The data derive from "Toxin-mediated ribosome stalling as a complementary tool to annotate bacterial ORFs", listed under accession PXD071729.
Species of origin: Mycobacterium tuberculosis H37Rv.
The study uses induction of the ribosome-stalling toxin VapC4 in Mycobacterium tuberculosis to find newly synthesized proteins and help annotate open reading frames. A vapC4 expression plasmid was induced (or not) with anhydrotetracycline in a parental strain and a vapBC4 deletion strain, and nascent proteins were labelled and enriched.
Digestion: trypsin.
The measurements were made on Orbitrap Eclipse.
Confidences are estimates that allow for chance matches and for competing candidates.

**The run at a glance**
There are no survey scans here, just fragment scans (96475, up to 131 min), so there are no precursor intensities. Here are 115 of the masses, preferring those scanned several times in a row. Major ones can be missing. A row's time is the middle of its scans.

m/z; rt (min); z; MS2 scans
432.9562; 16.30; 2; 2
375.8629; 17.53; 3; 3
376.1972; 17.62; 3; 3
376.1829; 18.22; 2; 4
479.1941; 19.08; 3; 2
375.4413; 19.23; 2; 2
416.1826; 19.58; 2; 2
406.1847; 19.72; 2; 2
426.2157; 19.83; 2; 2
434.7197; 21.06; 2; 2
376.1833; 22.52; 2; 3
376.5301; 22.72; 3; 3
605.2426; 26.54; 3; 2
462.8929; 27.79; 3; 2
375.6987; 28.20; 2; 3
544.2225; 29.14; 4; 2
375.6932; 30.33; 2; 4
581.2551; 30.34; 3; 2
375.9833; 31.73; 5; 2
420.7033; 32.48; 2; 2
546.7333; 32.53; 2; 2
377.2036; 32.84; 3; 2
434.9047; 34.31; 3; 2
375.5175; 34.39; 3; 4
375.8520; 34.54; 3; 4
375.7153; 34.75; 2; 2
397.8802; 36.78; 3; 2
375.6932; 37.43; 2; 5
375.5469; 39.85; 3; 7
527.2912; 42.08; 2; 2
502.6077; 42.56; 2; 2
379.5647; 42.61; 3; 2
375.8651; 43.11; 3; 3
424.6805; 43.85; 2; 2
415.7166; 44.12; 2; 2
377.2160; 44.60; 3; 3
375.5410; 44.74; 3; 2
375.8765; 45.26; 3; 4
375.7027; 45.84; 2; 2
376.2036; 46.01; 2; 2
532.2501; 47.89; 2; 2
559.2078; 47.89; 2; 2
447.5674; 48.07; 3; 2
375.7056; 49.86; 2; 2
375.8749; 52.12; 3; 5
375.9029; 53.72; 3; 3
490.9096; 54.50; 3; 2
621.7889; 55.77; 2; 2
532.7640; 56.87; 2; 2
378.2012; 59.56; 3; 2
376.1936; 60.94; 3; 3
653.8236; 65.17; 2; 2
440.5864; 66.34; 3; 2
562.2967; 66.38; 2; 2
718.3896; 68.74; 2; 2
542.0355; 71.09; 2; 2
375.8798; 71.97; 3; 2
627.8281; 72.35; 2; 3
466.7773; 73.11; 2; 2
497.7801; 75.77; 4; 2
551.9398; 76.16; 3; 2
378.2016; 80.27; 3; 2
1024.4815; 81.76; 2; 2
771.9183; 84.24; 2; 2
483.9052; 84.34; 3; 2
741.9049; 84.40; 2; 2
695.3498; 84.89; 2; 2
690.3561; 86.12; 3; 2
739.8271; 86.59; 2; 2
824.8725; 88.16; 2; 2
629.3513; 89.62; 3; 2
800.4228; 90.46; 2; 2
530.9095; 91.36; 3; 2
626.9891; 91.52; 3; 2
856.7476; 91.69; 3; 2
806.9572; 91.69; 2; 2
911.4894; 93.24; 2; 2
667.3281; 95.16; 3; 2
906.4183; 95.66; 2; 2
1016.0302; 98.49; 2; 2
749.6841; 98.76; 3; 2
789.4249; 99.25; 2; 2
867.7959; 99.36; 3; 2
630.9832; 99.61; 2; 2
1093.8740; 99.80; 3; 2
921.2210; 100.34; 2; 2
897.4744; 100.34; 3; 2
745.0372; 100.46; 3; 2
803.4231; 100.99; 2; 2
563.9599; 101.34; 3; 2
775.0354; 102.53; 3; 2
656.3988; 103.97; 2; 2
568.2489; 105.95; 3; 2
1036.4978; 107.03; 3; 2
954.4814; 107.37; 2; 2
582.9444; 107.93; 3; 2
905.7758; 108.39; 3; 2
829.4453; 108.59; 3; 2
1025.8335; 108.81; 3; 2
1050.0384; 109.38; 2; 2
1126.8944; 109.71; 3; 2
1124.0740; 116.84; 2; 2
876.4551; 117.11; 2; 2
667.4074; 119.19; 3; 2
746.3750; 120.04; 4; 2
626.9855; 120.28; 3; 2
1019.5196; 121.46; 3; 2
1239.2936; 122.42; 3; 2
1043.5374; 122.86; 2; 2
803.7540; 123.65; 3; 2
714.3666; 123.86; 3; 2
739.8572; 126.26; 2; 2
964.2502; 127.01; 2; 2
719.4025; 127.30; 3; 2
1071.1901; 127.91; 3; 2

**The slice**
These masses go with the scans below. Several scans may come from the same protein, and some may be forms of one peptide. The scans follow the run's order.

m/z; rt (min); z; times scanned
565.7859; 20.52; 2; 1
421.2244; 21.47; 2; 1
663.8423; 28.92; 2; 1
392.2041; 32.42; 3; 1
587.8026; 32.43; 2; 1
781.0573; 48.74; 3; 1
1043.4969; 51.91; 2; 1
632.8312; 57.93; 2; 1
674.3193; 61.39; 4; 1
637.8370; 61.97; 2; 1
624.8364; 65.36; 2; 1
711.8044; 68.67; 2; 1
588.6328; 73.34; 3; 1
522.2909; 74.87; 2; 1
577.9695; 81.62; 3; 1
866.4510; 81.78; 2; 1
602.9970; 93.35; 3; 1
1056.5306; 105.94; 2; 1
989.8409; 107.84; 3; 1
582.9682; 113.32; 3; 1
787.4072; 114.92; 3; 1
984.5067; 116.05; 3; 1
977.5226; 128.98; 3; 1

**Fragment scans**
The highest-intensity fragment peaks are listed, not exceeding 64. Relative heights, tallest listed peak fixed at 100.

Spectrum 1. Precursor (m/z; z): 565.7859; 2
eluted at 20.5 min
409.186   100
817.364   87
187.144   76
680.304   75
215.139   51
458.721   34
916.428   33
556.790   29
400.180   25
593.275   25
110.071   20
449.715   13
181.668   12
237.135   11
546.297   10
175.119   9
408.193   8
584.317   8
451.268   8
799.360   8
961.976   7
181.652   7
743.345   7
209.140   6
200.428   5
Putative IDs:
- TLVHSGQC(+57.02)TK: high
Source protein: S-nitrosomycothiol reductase MscR (mscR, O53533)
What each peak is:
408.193	y3+
593.275	y5+
680.304	y6+
817.364	y7+
409.186	y7++
916.428	y8+
458.721	y8++
215.139	b2+
451.268	b4+
799.360	y7-H2O+
400.180	y7-H2O++
449.715	y8-H2O++
187.144	a2+
209.140	int(VH-CO)
237.135	int(VH)
110.071	Imm-H

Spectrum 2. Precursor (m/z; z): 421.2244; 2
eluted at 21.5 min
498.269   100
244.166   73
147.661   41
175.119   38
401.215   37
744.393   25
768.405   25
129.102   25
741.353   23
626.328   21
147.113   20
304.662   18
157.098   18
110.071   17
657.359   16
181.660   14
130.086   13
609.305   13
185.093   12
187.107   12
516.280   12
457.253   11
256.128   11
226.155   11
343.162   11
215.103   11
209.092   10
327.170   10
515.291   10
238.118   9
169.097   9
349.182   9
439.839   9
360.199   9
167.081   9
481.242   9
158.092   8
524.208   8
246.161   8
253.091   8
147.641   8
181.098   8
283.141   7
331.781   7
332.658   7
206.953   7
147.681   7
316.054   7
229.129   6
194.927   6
Putative IDs:
- PSAAAAEPK: high
Source protein: DNA polymerase III subunit gamma/tau (dnaX, P9WNT9)
What each peak is:
147.113	y1+
244.166	y2+
515.291	y5+
657.359	y7+
744.393	y8+
185.093	b2+
256.128	b3+
327.170	b4+
129.102	y1-H2O+
130.086	y1-NH3+
226.155	y2-H2O+
167.081	b2-H2O+
238.118	b3-H2O+
157.098	a2+
343.162	int(AAAE)

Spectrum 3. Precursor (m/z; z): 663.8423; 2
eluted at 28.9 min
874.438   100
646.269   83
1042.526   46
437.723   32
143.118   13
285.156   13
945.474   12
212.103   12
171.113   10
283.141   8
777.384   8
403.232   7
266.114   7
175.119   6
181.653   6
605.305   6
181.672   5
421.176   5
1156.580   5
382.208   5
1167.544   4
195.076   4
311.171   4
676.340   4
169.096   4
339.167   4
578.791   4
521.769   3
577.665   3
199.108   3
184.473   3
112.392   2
Putative IDs:
- AVNPAPTANSTQR: high
Source protein: DNA polymerase III subunit gamma/tau (dnaX, P9WNT9)
What each peak is:
175.119	y1+
605.305	y5+
676.340	y6+
777.384	y7+
874.438	y8+
437.723	y8++
945.474	y9+
1042.526	y10+
521.769	y10++
1156.580	y11+
578.791	y11++
171.113	b2+
285.156	b3+
382.208	b4+
143.118	a2+
169.096	int(PA)
199.108	int(PT)
212.103	int(NP)
283.141	int(NPA)
311.171	int(VNP)

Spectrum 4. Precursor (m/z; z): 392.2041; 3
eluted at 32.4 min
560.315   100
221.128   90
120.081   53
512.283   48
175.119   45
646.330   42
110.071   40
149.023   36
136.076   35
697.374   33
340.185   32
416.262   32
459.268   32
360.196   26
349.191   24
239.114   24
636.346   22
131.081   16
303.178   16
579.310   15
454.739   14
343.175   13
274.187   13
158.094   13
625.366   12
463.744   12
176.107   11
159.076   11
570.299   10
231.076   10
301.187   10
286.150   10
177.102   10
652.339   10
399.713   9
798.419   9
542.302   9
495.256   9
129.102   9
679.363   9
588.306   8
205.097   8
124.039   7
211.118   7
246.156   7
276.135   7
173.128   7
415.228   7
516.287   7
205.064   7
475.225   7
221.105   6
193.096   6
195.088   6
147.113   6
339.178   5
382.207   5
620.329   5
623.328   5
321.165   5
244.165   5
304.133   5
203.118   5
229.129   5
Putative IDs:
- TFGATHTVNAR: high
Source protein: S-nitrosomycothiol reductase MscR (mscR, O53533)
What each peak is:
175.119	y1+
246.156	y2+
360.196	y3+
459.268	y4+
560.315	y5+
697.374	y6+
349.191	y6++
798.419	y7+
399.713	y7++
463.744	y9++
158.094	y1-NH3+
229.129	y2-NH3+
343.175	y3-NH3+
542.302	y5-H2O+
679.363	y6-H2O+
340.185	y6-H2O++
454.739	y9-H2O++
221.128	a2+
177.102	int(FG-CO)
205.097	int(FG)
211.118	int(TH-CO)
221.105	int(TH-H2O)
239.114	int(TH)
276.135	int(FGA)
110.071	Imm-H
120.081	Imm-F
Looks chimeric with: SALPNGPK (2+), giving y1+ 147.113, b2+ 159.076, y2+ 244.165, y3+ 301.187, y4+ 415.228, y5+ 512.283, y6+ 625.366

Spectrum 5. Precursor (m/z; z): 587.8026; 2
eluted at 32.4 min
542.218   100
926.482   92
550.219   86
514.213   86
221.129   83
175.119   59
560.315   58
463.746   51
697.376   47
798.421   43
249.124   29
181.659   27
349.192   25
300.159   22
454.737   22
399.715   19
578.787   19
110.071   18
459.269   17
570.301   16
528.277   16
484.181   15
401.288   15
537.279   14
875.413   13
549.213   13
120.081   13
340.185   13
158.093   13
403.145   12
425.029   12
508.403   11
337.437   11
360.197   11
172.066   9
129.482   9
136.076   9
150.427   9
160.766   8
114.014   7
Same neutral mass as scan 4, at another charge and at about the same time. Recurring here: that scan's y3+, y4+, y5+, y6+, y6++, y7+, y7++ and y9++.
Putative IDs:
- TFGATHTVNAR: high
Source protein: S-nitrosomycothiol reductase MscR (mscR, O53533)
What each peak is:
175.119	y1+
360.197	y3+
459.269	y4+
560.315	y5+
697.376	y6+
349.192	y6++
798.421	y7+
399.715	y7++
926.482	y9+
463.746	y9++
537.279	y10++
249.124	b2+
158.093	y1-NH3+
340.185	y6-H2O++
454.737	y9-H2O++
528.277	y10-H2O++
221.129	a2+
110.071	Imm-H
120.081	Imm-F

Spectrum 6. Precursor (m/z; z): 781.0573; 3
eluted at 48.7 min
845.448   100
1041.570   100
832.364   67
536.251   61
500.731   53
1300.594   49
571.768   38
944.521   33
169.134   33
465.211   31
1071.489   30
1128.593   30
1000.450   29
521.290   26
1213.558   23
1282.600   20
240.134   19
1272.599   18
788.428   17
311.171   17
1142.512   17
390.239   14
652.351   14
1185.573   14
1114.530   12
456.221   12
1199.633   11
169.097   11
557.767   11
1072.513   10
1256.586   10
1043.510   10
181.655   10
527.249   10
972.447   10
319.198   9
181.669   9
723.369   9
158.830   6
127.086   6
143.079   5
Putative IDs:
- VRC(+57.02)ETGEPAAAASPVGGGANVATAK: high
Source protein: DNA polymerase III subunit gamma/tau (dnaX, P9WNT9)
What each peak is:
319.198	y3+
390.239	y4+
788.428	y9+
845.448	y10+
944.521	y11+
1041.570	y12+
521.290	y12++
1128.593	y13+
1199.633	y14+
1043.510	y23++
832.364	b7+
465.211	b8++
1000.450	b9+
500.731	b9++
1071.489	b10+
536.251	b10++
1142.512	b11+
571.768	b11++
1213.558	b12+
1300.594	b13+
1282.600	b13-H2O+
1114.530	a11+
1185.573	a12+
1272.599	a13+
169.097	int(PA)
240.134	int(PAA)
311.171	int(PAAA)

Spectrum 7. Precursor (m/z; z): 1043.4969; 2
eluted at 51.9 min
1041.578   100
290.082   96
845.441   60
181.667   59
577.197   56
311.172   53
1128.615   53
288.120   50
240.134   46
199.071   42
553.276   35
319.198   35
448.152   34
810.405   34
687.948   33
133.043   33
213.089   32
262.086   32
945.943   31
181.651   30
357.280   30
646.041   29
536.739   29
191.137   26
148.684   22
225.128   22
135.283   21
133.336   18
Compared with scan 6, this peptide measures about 255.17 Da lighter. Shared peaks include that scan's y3+, y10+, y12+ and y13+. Moved by the same mass: scan 6's b7+ to 577.197 (b5+ here).
Putative IDs:
- C(+57.02)ETGEPAAAASPVGGGANVATAK: fairly high
Source protein: DNA polymerase III subunit gamma/tau (dnaX, P9WNT9)
What each peak is:
319.198	y3+
845.441	y10+
1041.578	y12+
1128.615	y13+
290.082	b2+
448.152	b4+
577.197	b5+
133.043	a1+
262.086	a2+
240.134	int(PAA)
288.120	int(ETG)
311.172	int(PAAA)

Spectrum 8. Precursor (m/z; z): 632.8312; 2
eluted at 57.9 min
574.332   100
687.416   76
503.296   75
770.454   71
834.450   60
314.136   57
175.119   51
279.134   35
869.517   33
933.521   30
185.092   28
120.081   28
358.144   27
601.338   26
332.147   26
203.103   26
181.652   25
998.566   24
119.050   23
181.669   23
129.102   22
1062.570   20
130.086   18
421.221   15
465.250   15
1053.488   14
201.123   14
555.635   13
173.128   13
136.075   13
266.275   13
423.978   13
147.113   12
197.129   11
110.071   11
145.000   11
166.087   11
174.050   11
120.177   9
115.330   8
Putative IDs:
- TTEVM(+15.99)LAGATVR: high
Source protein: DNA polymerase III subunit gamma/tau (dnaX, P9WNT9)
What each peak is:
175.119	y1+
503.296	y5+
574.332	y6+
687.416	y7+
834.450	y8+
933.521	y9+
1062.570	y10+
203.103	b2+
332.147	b3+
770.454	y8-CH4SO+
869.517	y9-CH4SO+
998.566	y10-CH4SO+
185.092	b2-H2O+
314.136	b3-H2O+
173.128	int(TV-CO)
201.123	int(TV)

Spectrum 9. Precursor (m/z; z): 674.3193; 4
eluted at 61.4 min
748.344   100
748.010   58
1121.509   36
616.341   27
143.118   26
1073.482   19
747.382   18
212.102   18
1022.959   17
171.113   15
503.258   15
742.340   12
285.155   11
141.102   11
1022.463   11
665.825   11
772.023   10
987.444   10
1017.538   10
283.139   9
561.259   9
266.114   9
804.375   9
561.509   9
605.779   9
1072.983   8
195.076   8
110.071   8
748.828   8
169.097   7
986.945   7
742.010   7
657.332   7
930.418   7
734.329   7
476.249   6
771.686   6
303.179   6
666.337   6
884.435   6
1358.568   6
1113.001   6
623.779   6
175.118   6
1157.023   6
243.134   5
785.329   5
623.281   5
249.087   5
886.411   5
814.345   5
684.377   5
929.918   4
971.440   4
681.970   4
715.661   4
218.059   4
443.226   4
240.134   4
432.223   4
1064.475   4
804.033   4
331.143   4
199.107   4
Relative to scan 3, this peptide measures about 1367.58 Da heavier. The peaks in common include scan 3's b2+, b3+ and y1+. Moved by the same mass, divided by the ion's charge: scan 3's y8++ to 1121.509 (y20++ here).
Putative IDs:
- AVNPAPTANSTQRDEEEHMLAEAGR: high
Source protein: DNA polymerase III subunit gamma/tau (dnaX, P9WNT9)
What each peak is:
175.118	y1+
303.179	y3+
432.223	y4+
503.258	y5+
616.341	y6+
747.382	y7+
884.435	y8+
886.411	y15++
929.918	y16++
986.945	y17++
1022.463	y18++
681.970	y18+++
1072.983	y19++
715.661	y19+++
1121.509	y20++
748.010	y20+++
1157.023	y21++
771.686	y21+++
804.033	y22+++
171.113	b2+
285.155	b3+
1064.475	y19-NH3++
1113.001	y20-NH3++
143.118	a2+
141.102	int(PA-CO)
169.097	int(PA)
199.107	int(PT)
212.102	int(NP)
283.139	int(NPA)
110.071	Imm-H
748.344	y20+++ iso1
772.023	y21+++ iso1
930.418	y16++ iso1
987.444	y17++ iso1
1022.959	y18++ iso1
1073.482	y19++ iso1

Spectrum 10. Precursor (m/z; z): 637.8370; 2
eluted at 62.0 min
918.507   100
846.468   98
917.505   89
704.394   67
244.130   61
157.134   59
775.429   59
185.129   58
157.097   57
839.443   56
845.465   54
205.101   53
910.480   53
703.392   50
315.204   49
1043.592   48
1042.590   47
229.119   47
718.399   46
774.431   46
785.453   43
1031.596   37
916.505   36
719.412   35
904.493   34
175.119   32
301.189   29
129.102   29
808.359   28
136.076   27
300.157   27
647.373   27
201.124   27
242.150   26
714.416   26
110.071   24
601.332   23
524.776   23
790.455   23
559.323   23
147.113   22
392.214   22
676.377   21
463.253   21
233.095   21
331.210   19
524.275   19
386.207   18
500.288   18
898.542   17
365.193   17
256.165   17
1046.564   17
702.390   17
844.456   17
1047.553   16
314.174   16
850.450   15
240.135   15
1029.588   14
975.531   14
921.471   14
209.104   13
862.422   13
Putative IDs:
- INHAYLFSGPR: fairly high
Source protein: DNA polymerase III subunit gamma/tau (dnaX, P9WNT9)
What each peak is:
175.119	y1+
676.377	y6+
839.443	y7+
910.480	y8+
1047.553	y9+
524.275	y9++
365.193	b3+
110.071	Imm-H
136.076	Imm-Y
524.776	y9++ iso1
Looks chimeric with: TMGSLALTGQPAK (2+), giving y1+ 147.113, b2+ 233.095, y3+ 315.204, y6+ 601.332, y7+ 714.416, y8+ 785.453, y9+ 898.542, y11+ 1042.590

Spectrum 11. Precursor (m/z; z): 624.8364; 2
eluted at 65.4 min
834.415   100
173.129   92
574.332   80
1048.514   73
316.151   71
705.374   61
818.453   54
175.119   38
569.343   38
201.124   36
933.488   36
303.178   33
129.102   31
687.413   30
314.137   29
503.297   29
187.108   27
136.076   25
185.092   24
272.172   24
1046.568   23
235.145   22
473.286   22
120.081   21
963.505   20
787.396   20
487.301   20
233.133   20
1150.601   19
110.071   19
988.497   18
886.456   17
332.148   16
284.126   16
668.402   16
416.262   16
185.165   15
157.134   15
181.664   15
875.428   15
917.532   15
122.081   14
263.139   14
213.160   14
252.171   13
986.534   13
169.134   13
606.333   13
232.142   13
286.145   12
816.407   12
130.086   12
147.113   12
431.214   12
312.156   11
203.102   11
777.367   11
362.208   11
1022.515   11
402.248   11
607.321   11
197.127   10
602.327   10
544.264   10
Relative to scan 8, the neutral mass is about 15.99 Da lighter. Shared peaks include scan 8's b2+, b3+, y1+, y5+, y6+ and y7+. Moved by the same mass: that scan's y8+ to 818.453, y9+ to 917.532, y10+ to 1046.568.
Putative IDs:
- TTEVMLAGATVR: high
Source protein: DNA polymerase III subunit gamma/tau (dnaX, P9WNT9)
What each peak is:
175.119	y1+
503.297	y5+
574.332	y6+
687.413	y7+
818.453	y8+
917.532	y9+
1046.568	y10+
203.102	b2+
332.148	b3+
431.214	b4+
185.092	b2-H2O+
314.137	b3-H2O+
Looks chimeric with: SLDVEMTAVQR (2+), giving b2+ 201.124, y2+ 303.178, b3+ 316.151, y3+ 402.248, y4+ 473.286, b5+ 544.264, y6+ 705.374, y7+ 834.415, y8+ 933.488, y9+ 1048.514

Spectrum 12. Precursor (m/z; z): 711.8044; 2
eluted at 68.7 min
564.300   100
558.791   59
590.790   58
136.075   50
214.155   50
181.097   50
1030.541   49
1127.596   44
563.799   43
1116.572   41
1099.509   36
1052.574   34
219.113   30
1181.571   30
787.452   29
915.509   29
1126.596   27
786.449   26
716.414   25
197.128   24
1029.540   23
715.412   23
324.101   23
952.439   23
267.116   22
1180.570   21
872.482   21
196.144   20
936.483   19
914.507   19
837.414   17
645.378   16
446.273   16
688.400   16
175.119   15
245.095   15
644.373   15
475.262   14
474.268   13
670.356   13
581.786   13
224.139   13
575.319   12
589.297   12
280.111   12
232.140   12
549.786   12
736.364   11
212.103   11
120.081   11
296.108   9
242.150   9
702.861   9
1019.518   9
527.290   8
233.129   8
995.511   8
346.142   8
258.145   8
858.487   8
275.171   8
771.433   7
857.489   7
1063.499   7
Putative IDs:
- YC(+57.02)FDTFNAEQK: fairly high
Source protein: S-nitrosomycothiol reductase MscR (mscR, O53533)
What each peak is:
275.171	y2+
589.297	y5+
736.364	y6+
837.414	y7+
952.439	y8+
1099.509	y9+
324.101	b2+
258.145	y2-NH3+
296.108	a2+
120.081	Imm-F
136.075	Imm-Y
Looks chimeric with: YMPNGAAAAVGLER (2+), giving y1+ 175.119, y4+ 474.268, y6+ 644.373, y7+ 715.412, y8+ 786.449, y9+ 857.489, y10+ 914.507

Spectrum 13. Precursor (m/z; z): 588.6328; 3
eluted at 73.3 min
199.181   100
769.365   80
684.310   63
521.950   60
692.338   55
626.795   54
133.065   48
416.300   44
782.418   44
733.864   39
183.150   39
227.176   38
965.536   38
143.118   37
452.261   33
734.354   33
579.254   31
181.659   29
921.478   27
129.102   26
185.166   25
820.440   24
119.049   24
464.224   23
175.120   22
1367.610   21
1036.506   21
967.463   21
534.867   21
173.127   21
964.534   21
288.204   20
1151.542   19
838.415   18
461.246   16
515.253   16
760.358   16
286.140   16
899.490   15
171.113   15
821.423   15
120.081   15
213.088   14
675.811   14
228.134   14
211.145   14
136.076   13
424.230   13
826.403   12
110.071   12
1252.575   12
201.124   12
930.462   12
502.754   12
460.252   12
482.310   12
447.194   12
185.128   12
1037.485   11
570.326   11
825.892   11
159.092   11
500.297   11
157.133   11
Putative IDs:
- IIAVDTDDTKLDW(+31.99)AR: fairly high
Source protein: S-nitrosomycothiol reductase MscR (mscR, O53533)
What each peak is:
175.120	y1+
464.224	y3+
579.254	y4+
692.338	y5+
820.440	y6+
921.478	y7+
461.246	y7++
1036.506	y8+
1151.542	y9+
1252.575	y10+
626.795	y10++
1367.610	y11+
684.310	y11++
769.365	y13++
825.892	y14++
227.176	b2+
447.194	y3-NH3+
760.358	y13-H2O++
199.181	a2+
143.118	int(AV-CO)
157.133	int(IA-CO)
171.113	int(AV)
185.128	int(IA)
286.140	int(AVD)
159.092	Imm-W

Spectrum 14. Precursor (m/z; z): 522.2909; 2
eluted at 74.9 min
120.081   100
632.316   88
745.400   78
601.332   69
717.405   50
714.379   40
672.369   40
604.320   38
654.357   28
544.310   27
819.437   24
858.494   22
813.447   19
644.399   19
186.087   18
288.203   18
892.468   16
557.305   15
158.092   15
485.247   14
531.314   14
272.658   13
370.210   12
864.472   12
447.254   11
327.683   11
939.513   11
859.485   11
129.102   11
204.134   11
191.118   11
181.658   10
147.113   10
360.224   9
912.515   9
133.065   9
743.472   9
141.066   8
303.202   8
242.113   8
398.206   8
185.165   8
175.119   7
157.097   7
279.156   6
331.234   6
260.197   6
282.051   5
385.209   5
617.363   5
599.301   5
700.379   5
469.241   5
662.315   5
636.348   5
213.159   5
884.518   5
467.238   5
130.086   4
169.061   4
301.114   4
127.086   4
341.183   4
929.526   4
Putative IDs:
- NADVLAEALK: fairly high
Source protein: DNA polymerase III subunit gamma/tau (dnaX, P9WNT9)
What each peak is:
147.113	y1+
260.197	y2+
331.234	y3+
531.314	y5+
644.399	y6+
743.472	y7+
858.494	y8+
929.526	y9+
186.087	b2+
301.114	b3+
129.102	y1-H2O+
130.086	y1-NH3+
169.061	b2-NH3+
158.092	a2+
Looks chimeric with: RPSGSFIFAGPSGVGK (3+), giving y2+ 204.134, y3+ 303.202, y4+ 360.224, y5+ 447.254, b5+ 485.247, y6+ 544.310, y7+ 601.332, b6+ 632.316, y8+ 672.369, b7+ 745.400, y9+ 819.437, b8+ 892.468

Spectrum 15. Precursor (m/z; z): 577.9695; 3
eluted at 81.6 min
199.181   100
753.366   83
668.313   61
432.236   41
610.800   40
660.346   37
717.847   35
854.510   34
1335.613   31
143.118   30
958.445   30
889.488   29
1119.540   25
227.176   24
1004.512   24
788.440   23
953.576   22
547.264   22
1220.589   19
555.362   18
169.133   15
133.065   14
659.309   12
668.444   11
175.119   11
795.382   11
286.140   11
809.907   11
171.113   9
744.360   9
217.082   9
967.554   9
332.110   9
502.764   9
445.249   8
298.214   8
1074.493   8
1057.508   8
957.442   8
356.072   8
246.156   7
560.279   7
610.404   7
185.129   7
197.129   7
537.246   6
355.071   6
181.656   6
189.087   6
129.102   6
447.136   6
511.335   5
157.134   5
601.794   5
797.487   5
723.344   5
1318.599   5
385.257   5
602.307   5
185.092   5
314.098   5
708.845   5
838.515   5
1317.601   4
Against scan 13, the neutral mass is about 31.99 Da lighter. Shared peaks include scan 13's b2+ and y1+. Shifted by that mass: scan 13's y3+ to 432.236, y4+ to 547.264, y5+ to 660.346, y6+ to 788.440, y7+ to 889.488.
Putative IDs:
- IIAVDTDDTKLDWAR: high
Source protein: S-nitrosomycothiol reductase MscR (mscR, O53533)
What each peak is:
175.119	y1+
246.156	y2+
432.236	y3+
547.264	y4+
660.346	y5+
788.440	y6+
889.488	y7+
445.249	y7++
1004.512	y8+
502.764	y8++
1119.540	y9+
560.279	y9++
1220.589	y10+
610.800	y10++
1335.613	y11+
668.313	y11++
717.847	y12++
753.366	y13++
809.907	y14++
227.176	b2+
298.214	b3+
601.794	y10-H2O++
1317.601	y11-H2O+
1318.599	y11-NH3+
659.309	y11-H2O++
708.845	y12-H2O++
744.360	y13-H2O++
199.181	a2+
143.118	int(AV-CO)
157.134	int(IA-CO)
171.113	int(AV)
185.129	int(IA)
189.087	int(DT-CO)
217.082	int(DT)
286.140	int(AVD)
314.098	int(DTD-H2O)
332.110	int(DTD)
447.136	int(DTDD)
Looks chimeric with: TTVGEIGILPR (2+), giving y3+ 385.257, y5+ 555.362, y6+ 668.444, y7+ 797.487, y8+ 854.510, y9+ 953.576

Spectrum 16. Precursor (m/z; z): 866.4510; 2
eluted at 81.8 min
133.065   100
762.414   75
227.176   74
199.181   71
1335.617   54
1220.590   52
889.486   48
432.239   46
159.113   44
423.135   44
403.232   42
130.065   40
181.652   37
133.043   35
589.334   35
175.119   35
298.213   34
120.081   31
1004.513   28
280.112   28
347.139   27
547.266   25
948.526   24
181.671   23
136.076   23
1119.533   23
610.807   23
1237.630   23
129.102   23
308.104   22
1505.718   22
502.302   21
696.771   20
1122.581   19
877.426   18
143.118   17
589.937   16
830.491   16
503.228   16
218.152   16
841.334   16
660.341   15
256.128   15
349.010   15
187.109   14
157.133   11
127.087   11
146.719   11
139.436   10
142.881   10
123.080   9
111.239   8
Same neutral mass as scan 15, at another charge and at about the same time. Recurring here: that scan's y4+, y5+, y7+, y8+, y9+, y10+, y10++ and y11+.
Putative IDs:
- IIAVDTDDTKLDWAR: high
Source protein: S-nitrosomycothiol reductase MscR (mscR, O53533)
What each peak is:
175.119	y1+
432.239	y3+
547.266	y4+
660.341	y5+
889.486	y7+
1004.513	y8+
1119.533	y9+
1220.590	y10+
610.807	y10++
1335.617	y11+
1505.718	y13+
227.176	b2+
298.213	b3+
199.181	a2+
Looks chimeric with: SVC(+57.02)FDYQQLSVGQAK (2+), giving b2+ 187.109, b3+ 347.139, y4+ 403.232, y5+ 502.302, y6+ 589.334

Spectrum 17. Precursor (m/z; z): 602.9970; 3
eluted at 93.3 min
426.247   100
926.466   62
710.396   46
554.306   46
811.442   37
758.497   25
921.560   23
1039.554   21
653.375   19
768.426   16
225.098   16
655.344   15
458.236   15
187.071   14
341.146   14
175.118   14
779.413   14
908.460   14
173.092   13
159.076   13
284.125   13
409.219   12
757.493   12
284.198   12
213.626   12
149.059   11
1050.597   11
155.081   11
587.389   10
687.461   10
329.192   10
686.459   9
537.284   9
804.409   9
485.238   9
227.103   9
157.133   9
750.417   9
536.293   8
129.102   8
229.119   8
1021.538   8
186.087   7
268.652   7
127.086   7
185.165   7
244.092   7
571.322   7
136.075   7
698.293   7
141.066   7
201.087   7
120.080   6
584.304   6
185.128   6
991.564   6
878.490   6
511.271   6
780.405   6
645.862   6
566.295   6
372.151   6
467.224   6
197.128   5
Putative IDs:
- GEGQLVAIIDTGVQPGPR: high
Source protein: Mycosin-3 (mycP3, O53695)
What each peak is:
175.118	y1+
329.192	y3+
426.247	y4+
213.626	y4++
554.306	y5+
653.375	y6+
710.396	y7+
811.442	y8+
926.466	y9+
1039.554	y10+
187.071	b2+
244.092	b3+
372.151	b4+
485.238	b5+
584.304	b6+
655.344	b7+
768.426	b8+
409.219	y4-NH3+
537.284	y5-NH3+
908.460	y9-H2O+
1021.538	y10-H2O+
511.271	y10-H2O++
467.224	b5-H2O+
566.295	b6-H2O+
750.417	b8-H2O+
159.076	a2+
127.086	int(PG-CO)
155.081	int(PG)
157.133	int(AI-CO)
185.128	int(AI)
186.087	int(GQ)
229.119	int(ID)
284.198	int(LVA)

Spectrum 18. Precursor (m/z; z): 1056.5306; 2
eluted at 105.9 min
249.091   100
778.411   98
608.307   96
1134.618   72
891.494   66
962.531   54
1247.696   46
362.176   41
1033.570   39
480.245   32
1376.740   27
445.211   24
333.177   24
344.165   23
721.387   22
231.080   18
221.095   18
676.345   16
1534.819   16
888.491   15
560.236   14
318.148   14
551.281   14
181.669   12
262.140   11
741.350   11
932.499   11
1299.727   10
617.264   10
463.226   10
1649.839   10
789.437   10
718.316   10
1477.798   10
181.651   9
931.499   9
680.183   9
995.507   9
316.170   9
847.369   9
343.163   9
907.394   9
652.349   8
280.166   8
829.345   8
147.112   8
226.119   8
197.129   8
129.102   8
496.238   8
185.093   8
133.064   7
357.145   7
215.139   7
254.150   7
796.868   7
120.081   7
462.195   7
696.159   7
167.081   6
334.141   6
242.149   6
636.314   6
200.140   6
Putative IDs:
- M(+15.99)TLTDGTELTAALGIGAFADK: high
Source protein: S-nitrosomycothiol reductase MscR (mscR, O53533)
What each peak is:
147.112	y1+
262.140	y2+
333.177	y3+
480.245	y4+
551.281	y5+
608.307	y6+
721.387	y7+
778.411	y8+
891.494	y9+
962.531	y10+
1033.570	y11+
1134.618	y12+
1247.696	y13+
1376.740	y14+
1477.798	y15+
1534.819	y16+
1649.839	y17+
932.499	y19++
249.091	b2+
362.176	b3+
463.226	b4+
129.102	y1-H2O+
185.093	b2-CH4SO+
231.080	b2-H2O+
344.165	b3-H2O+
445.211	b4-H2O+
560.236	b5-H2O+
617.264	b6-H2O+
718.316	b7-H2O+
221.095	a2+
197.129	int(TL-H2O)
215.139	int(TL)
242.149	int(ALG)
334.141	int(FAD)
120.081	Imm-F

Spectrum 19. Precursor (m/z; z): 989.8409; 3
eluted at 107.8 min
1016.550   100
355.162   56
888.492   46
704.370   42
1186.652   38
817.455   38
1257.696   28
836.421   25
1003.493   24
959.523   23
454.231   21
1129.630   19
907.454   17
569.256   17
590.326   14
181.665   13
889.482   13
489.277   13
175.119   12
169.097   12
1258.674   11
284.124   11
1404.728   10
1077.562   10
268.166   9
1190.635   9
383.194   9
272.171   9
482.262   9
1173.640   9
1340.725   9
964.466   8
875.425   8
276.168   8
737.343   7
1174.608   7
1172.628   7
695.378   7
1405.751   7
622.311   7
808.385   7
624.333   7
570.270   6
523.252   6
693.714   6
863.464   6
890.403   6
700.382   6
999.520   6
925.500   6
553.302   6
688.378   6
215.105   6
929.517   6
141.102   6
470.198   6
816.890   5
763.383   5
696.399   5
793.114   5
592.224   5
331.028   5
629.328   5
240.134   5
Putative IDs:
- VDPAADPAVAGLLGC(+57.02)GVM(+15.99)AGLGAAINTGGVTR: high
Source protein: S-nitrosomycothiol reductase MscR (mscR, O53533)
What each peak is:
175.119	y1+
276.168	y2+
489.277	y5+
590.326	y6+
704.370	y7+
817.455	y8+
888.492	y9+
959.523	y10+
1016.550	y11+
1129.630	y12+
1186.652	y13+
1257.696	y14+
1404.728	y15+
215.105	b2+
383.194	b4+
454.231	b5+
569.256	b6+
737.343	b8+
836.421	b9+
907.454	b10+
964.466	b11+
1077.562	b12+
1190.635	b13+
999.520	y11-NH3+
1340.725	y15-CH4SO+
1172.628	b13-H2O+
141.102	int(PA-CO)
169.097	int(PA)
240.134	int(PAA)
268.166	int(PAV)
284.124	int(DPA)
355.162	int(DPAA)
523.252	int(PAADPA)
1173.640	b13-H2O+ iso1

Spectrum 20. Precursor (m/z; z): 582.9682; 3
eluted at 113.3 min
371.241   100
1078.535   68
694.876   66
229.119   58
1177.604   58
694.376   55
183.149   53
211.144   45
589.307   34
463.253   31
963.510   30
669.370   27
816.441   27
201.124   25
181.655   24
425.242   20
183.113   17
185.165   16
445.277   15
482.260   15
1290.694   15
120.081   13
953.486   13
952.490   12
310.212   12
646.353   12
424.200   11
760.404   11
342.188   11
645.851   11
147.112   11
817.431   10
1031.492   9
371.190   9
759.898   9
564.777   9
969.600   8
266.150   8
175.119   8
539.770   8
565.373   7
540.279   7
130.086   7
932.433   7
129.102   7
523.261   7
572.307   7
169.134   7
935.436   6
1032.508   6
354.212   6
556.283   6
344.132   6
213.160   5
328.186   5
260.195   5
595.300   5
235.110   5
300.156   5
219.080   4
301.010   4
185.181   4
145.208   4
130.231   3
Putative IDs:
- LDMPLVDFFSHGGALK: high
Source protein: S-nitrosomycothiol reductase MscR (mscR, O53533)
What each peak is:
147.112	y1+
260.195	y2+
445.277	y5+
816.441	y8+
963.510	y9+
482.260	y9++
539.770	y10++
1177.604	y11+
589.307	y11++
1290.694	y12+
645.851	y12++
694.376	y13++
463.253	y13+++
759.898	y14++
229.119	b2+
669.370	b6+
1078.535	b9+
129.102	y1-H2O+
130.086	y1-NH3+
201.124	a2+
183.149	int(PL-CO)
185.165	int(LV-CO)
211.144	int(PL)
213.160	int(LV)
235.110	int(FS)
310.212	int(PLV)
328.186	int(LVD)
342.188	int(MPL)
344.132	int(DMP)
425.242	int(PLVD)
572.307	int(PLVDF)
120.081	Imm-F
646.353	y12++ iso1
694.876	y13++ iso1
760.404	y14++ iso1

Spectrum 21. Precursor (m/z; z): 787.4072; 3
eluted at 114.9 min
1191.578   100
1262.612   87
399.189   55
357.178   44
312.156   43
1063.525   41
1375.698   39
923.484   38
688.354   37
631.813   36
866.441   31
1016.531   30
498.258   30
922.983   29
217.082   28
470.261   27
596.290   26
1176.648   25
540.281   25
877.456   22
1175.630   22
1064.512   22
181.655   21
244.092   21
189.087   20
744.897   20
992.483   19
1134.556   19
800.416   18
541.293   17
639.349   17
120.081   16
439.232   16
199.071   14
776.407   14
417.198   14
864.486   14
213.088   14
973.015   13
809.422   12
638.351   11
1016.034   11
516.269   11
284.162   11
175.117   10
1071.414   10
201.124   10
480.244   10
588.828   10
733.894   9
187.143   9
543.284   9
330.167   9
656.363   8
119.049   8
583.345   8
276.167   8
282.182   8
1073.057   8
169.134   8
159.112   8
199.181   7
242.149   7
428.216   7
Putative IDs:
- DTLSVLDQLLAGAADTHVTYTR: high
Source protein: DNA polymerase III subunit gamma/tau (dnaX, P9WNT9)
What each peak is:
175.117	y1+
276.167	y2+
439.232	y3+
540.281	y4+
639.349	y5+
776.407	y6+
877.456	y7+
992.483	y8+
1063.525	y9+
1134.556	y10+
1191.578	y11+
596.290	y11++
1262.612	y12+
631.813	y12++
1375.698	y13+
688.354	y13++
744.897	y14++
866.441	y16++
922.983	y17++
1016.034	y19++
217.082	b2+
330.167	b3+
417.198	b4+
516.269	b5+
800.416	y15-NH3++
199.071	b2-H2O+
312.156	b3-H2O+
399.189	b4-H2O+
498.258	b5-H2O+
189.087	a2+
201.124	int(LS)
242.149	int(QL)
244.092	int(DQ)
357.178	int(LDQ)
470.261	int(LDQL)
923.484	y17++ iso1

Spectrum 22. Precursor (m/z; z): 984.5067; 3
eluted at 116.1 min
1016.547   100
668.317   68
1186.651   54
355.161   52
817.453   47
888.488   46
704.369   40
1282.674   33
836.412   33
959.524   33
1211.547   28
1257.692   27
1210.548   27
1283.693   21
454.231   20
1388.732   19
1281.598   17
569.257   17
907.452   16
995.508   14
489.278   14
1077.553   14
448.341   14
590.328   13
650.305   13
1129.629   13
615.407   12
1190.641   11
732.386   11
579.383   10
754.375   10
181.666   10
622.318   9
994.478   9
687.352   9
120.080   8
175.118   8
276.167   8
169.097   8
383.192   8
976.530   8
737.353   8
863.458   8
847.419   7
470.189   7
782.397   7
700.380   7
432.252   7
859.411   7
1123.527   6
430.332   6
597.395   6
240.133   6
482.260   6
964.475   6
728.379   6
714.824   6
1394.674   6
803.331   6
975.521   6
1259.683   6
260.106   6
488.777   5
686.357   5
Against scan 19, the neutral mass is about 16.00 Da lighter. Shared peaks include scan 19's y7+, y8+, y9+, y10+, y11+, y12+, y13+ and y14+. Moved by the same mass: that scan's y15+ to 1388.732.
Putative IDs:
- VDPAADPAVAGLLGC(+57.02)GVMAGLGAAINTGGVTR: high
Source protein: S-nitrosomycothiol reductase MscR (mscR, O53533)
What each peak is:
175.118	y1+
276.167	y2+
432.252	y4+
489.278	y5+
590.328	y6+
704.369	y7+
817.453	y8+
888.488	y9+
959.524	y10+
1016.547	y11+
1129.629	y12+
1186.651	y13+
1257.692	y14+
1388.732	y15+
383.192	b4+
454.231	b5+
569.257	b6+
737.353	b8+
836.412	b9+
907.452	b10+
964.475	b11+
1077.553	b12+
1190.641	b13+
686.357	y7-H2O+
169.097	int(PA)
240.133	int(PAA)
260.106	int(MAG)
355.161	int(DPAA)
Looks chimeric with: ERELPEPDDEFAQLASEFDSIDELR (3+), giving y6+ 732.386, b6+ 754.375, y7+ 847.419, y8+ 994.478, y9+ 1123.527, y11+ 1281.598, y12+ 1394.674

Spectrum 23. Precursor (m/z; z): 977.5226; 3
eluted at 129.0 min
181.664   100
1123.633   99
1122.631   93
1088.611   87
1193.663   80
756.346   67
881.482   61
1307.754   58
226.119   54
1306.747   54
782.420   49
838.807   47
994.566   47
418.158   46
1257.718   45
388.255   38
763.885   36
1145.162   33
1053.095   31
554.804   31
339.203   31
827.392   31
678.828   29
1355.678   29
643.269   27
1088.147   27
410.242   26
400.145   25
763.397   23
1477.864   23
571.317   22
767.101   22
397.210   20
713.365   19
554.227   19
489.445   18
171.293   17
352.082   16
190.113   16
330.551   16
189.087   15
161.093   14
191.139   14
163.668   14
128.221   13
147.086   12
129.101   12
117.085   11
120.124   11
Putative IDs:
- TSGGDPQLAQATLDVAVLAGAIVHAADLGAK: fairly high
Source protein: Mycosin-3 (mycP3, O53695)
What each peak is:
388.255	y4+
782.420	y8+
881.482	y9+
994.566	y10+
1122.631	y12+
1193.663	y13+
1306.747	y14+
189.087	b2+
418.158	b5+
643.269	b7+
756.346	b8+
827.392	b9+
129.101	y1-H2O+
400.145	b5-H2O+
161.093	a2+
339.203	int(PQL)
410.242	int(PQLA)
1123.633	y12+ iso1
1307.754	y14+ iso1

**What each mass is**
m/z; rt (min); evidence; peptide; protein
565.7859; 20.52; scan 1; TLVHSGQC(+57.02)TK; mscR
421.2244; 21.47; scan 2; PSAAAAEPK; dnaX
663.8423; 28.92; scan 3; AVNPAPTANSTQR; dnaX
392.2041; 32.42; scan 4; TFGATHTVNAR; mscR
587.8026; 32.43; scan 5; TFGATHTVNAR; mscR
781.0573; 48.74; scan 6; VRC(+57.02)ETGEPAAAASPVGGGANVATAK; dnaX
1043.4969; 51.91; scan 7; C(+57.02)ETGEPAAAASPVGGGANVATAK; dnaX
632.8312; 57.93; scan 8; TTEVM(+15.99)LAGATVR; dnaX
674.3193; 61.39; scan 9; AVNPAPTANSTQRDEEEHMLAEAGR; dnaX
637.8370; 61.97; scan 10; INHAYLFSGPR; dnaX
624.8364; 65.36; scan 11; TTEVMLAGATVR; dnaX
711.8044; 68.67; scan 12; YC(+57.02)FDTFNAEQK; mscR
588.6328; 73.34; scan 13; IIAVDTDDTKLDW(+31.99)AR; mscR
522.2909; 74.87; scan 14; NADVLAEALK; dnaX
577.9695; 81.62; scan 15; IIAVDTDDTKLDWAR; mscR
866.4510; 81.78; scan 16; IIAVDTDDTKLDWAR; mscR
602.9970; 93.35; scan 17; GEGQLVAIIDTGVQPGPR; mycP3
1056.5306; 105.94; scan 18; M(+15.99)TLTDGTELTAALGIGAFADK; mscR
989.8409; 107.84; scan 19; VDPAADPAVAGLLGC(+57.02)GVM(+15.99)AGLGAAINTGGVTR; mscR
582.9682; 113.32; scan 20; LDMPLVDFFSHGGALK; mscR
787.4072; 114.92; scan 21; DTLSVLDQLLAGAADTHVTYTR; dnaX
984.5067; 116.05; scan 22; VDPAADPAVAGLLGC(+57.02)GVMAGLGAAINTGGVTR; mscR
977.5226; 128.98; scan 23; TSGGDPQLAQATLDVAVLAGAIVHAADLGAK; mycP3

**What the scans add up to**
- Scans 1, 4, 5, 12, 13, 15, 16, 18, 19, 20 and 22: 7 peptides of S-nitrosomycothiol reductase MscR (mscR, O53533). These scans cover residues 106-179, 207-232 and 287-302 of its 361 residues.
- Scans 2, 3, 6, 7, 8, 9, 10, 11, 14 and 21: 9 peptides of DNA polymerase III subunit gamma/tau (dnaX, P9WNT9). These scans cover residues 34-44, 215-236, 396-404, 446-457, 482-491 and 500-549 of its 578 residues.
- Scans 17 and 23: 2 peptides of Mycosin-3 (mycP3, O53695). These scans cover residues 86-103 and 166-196 of its 461 residues.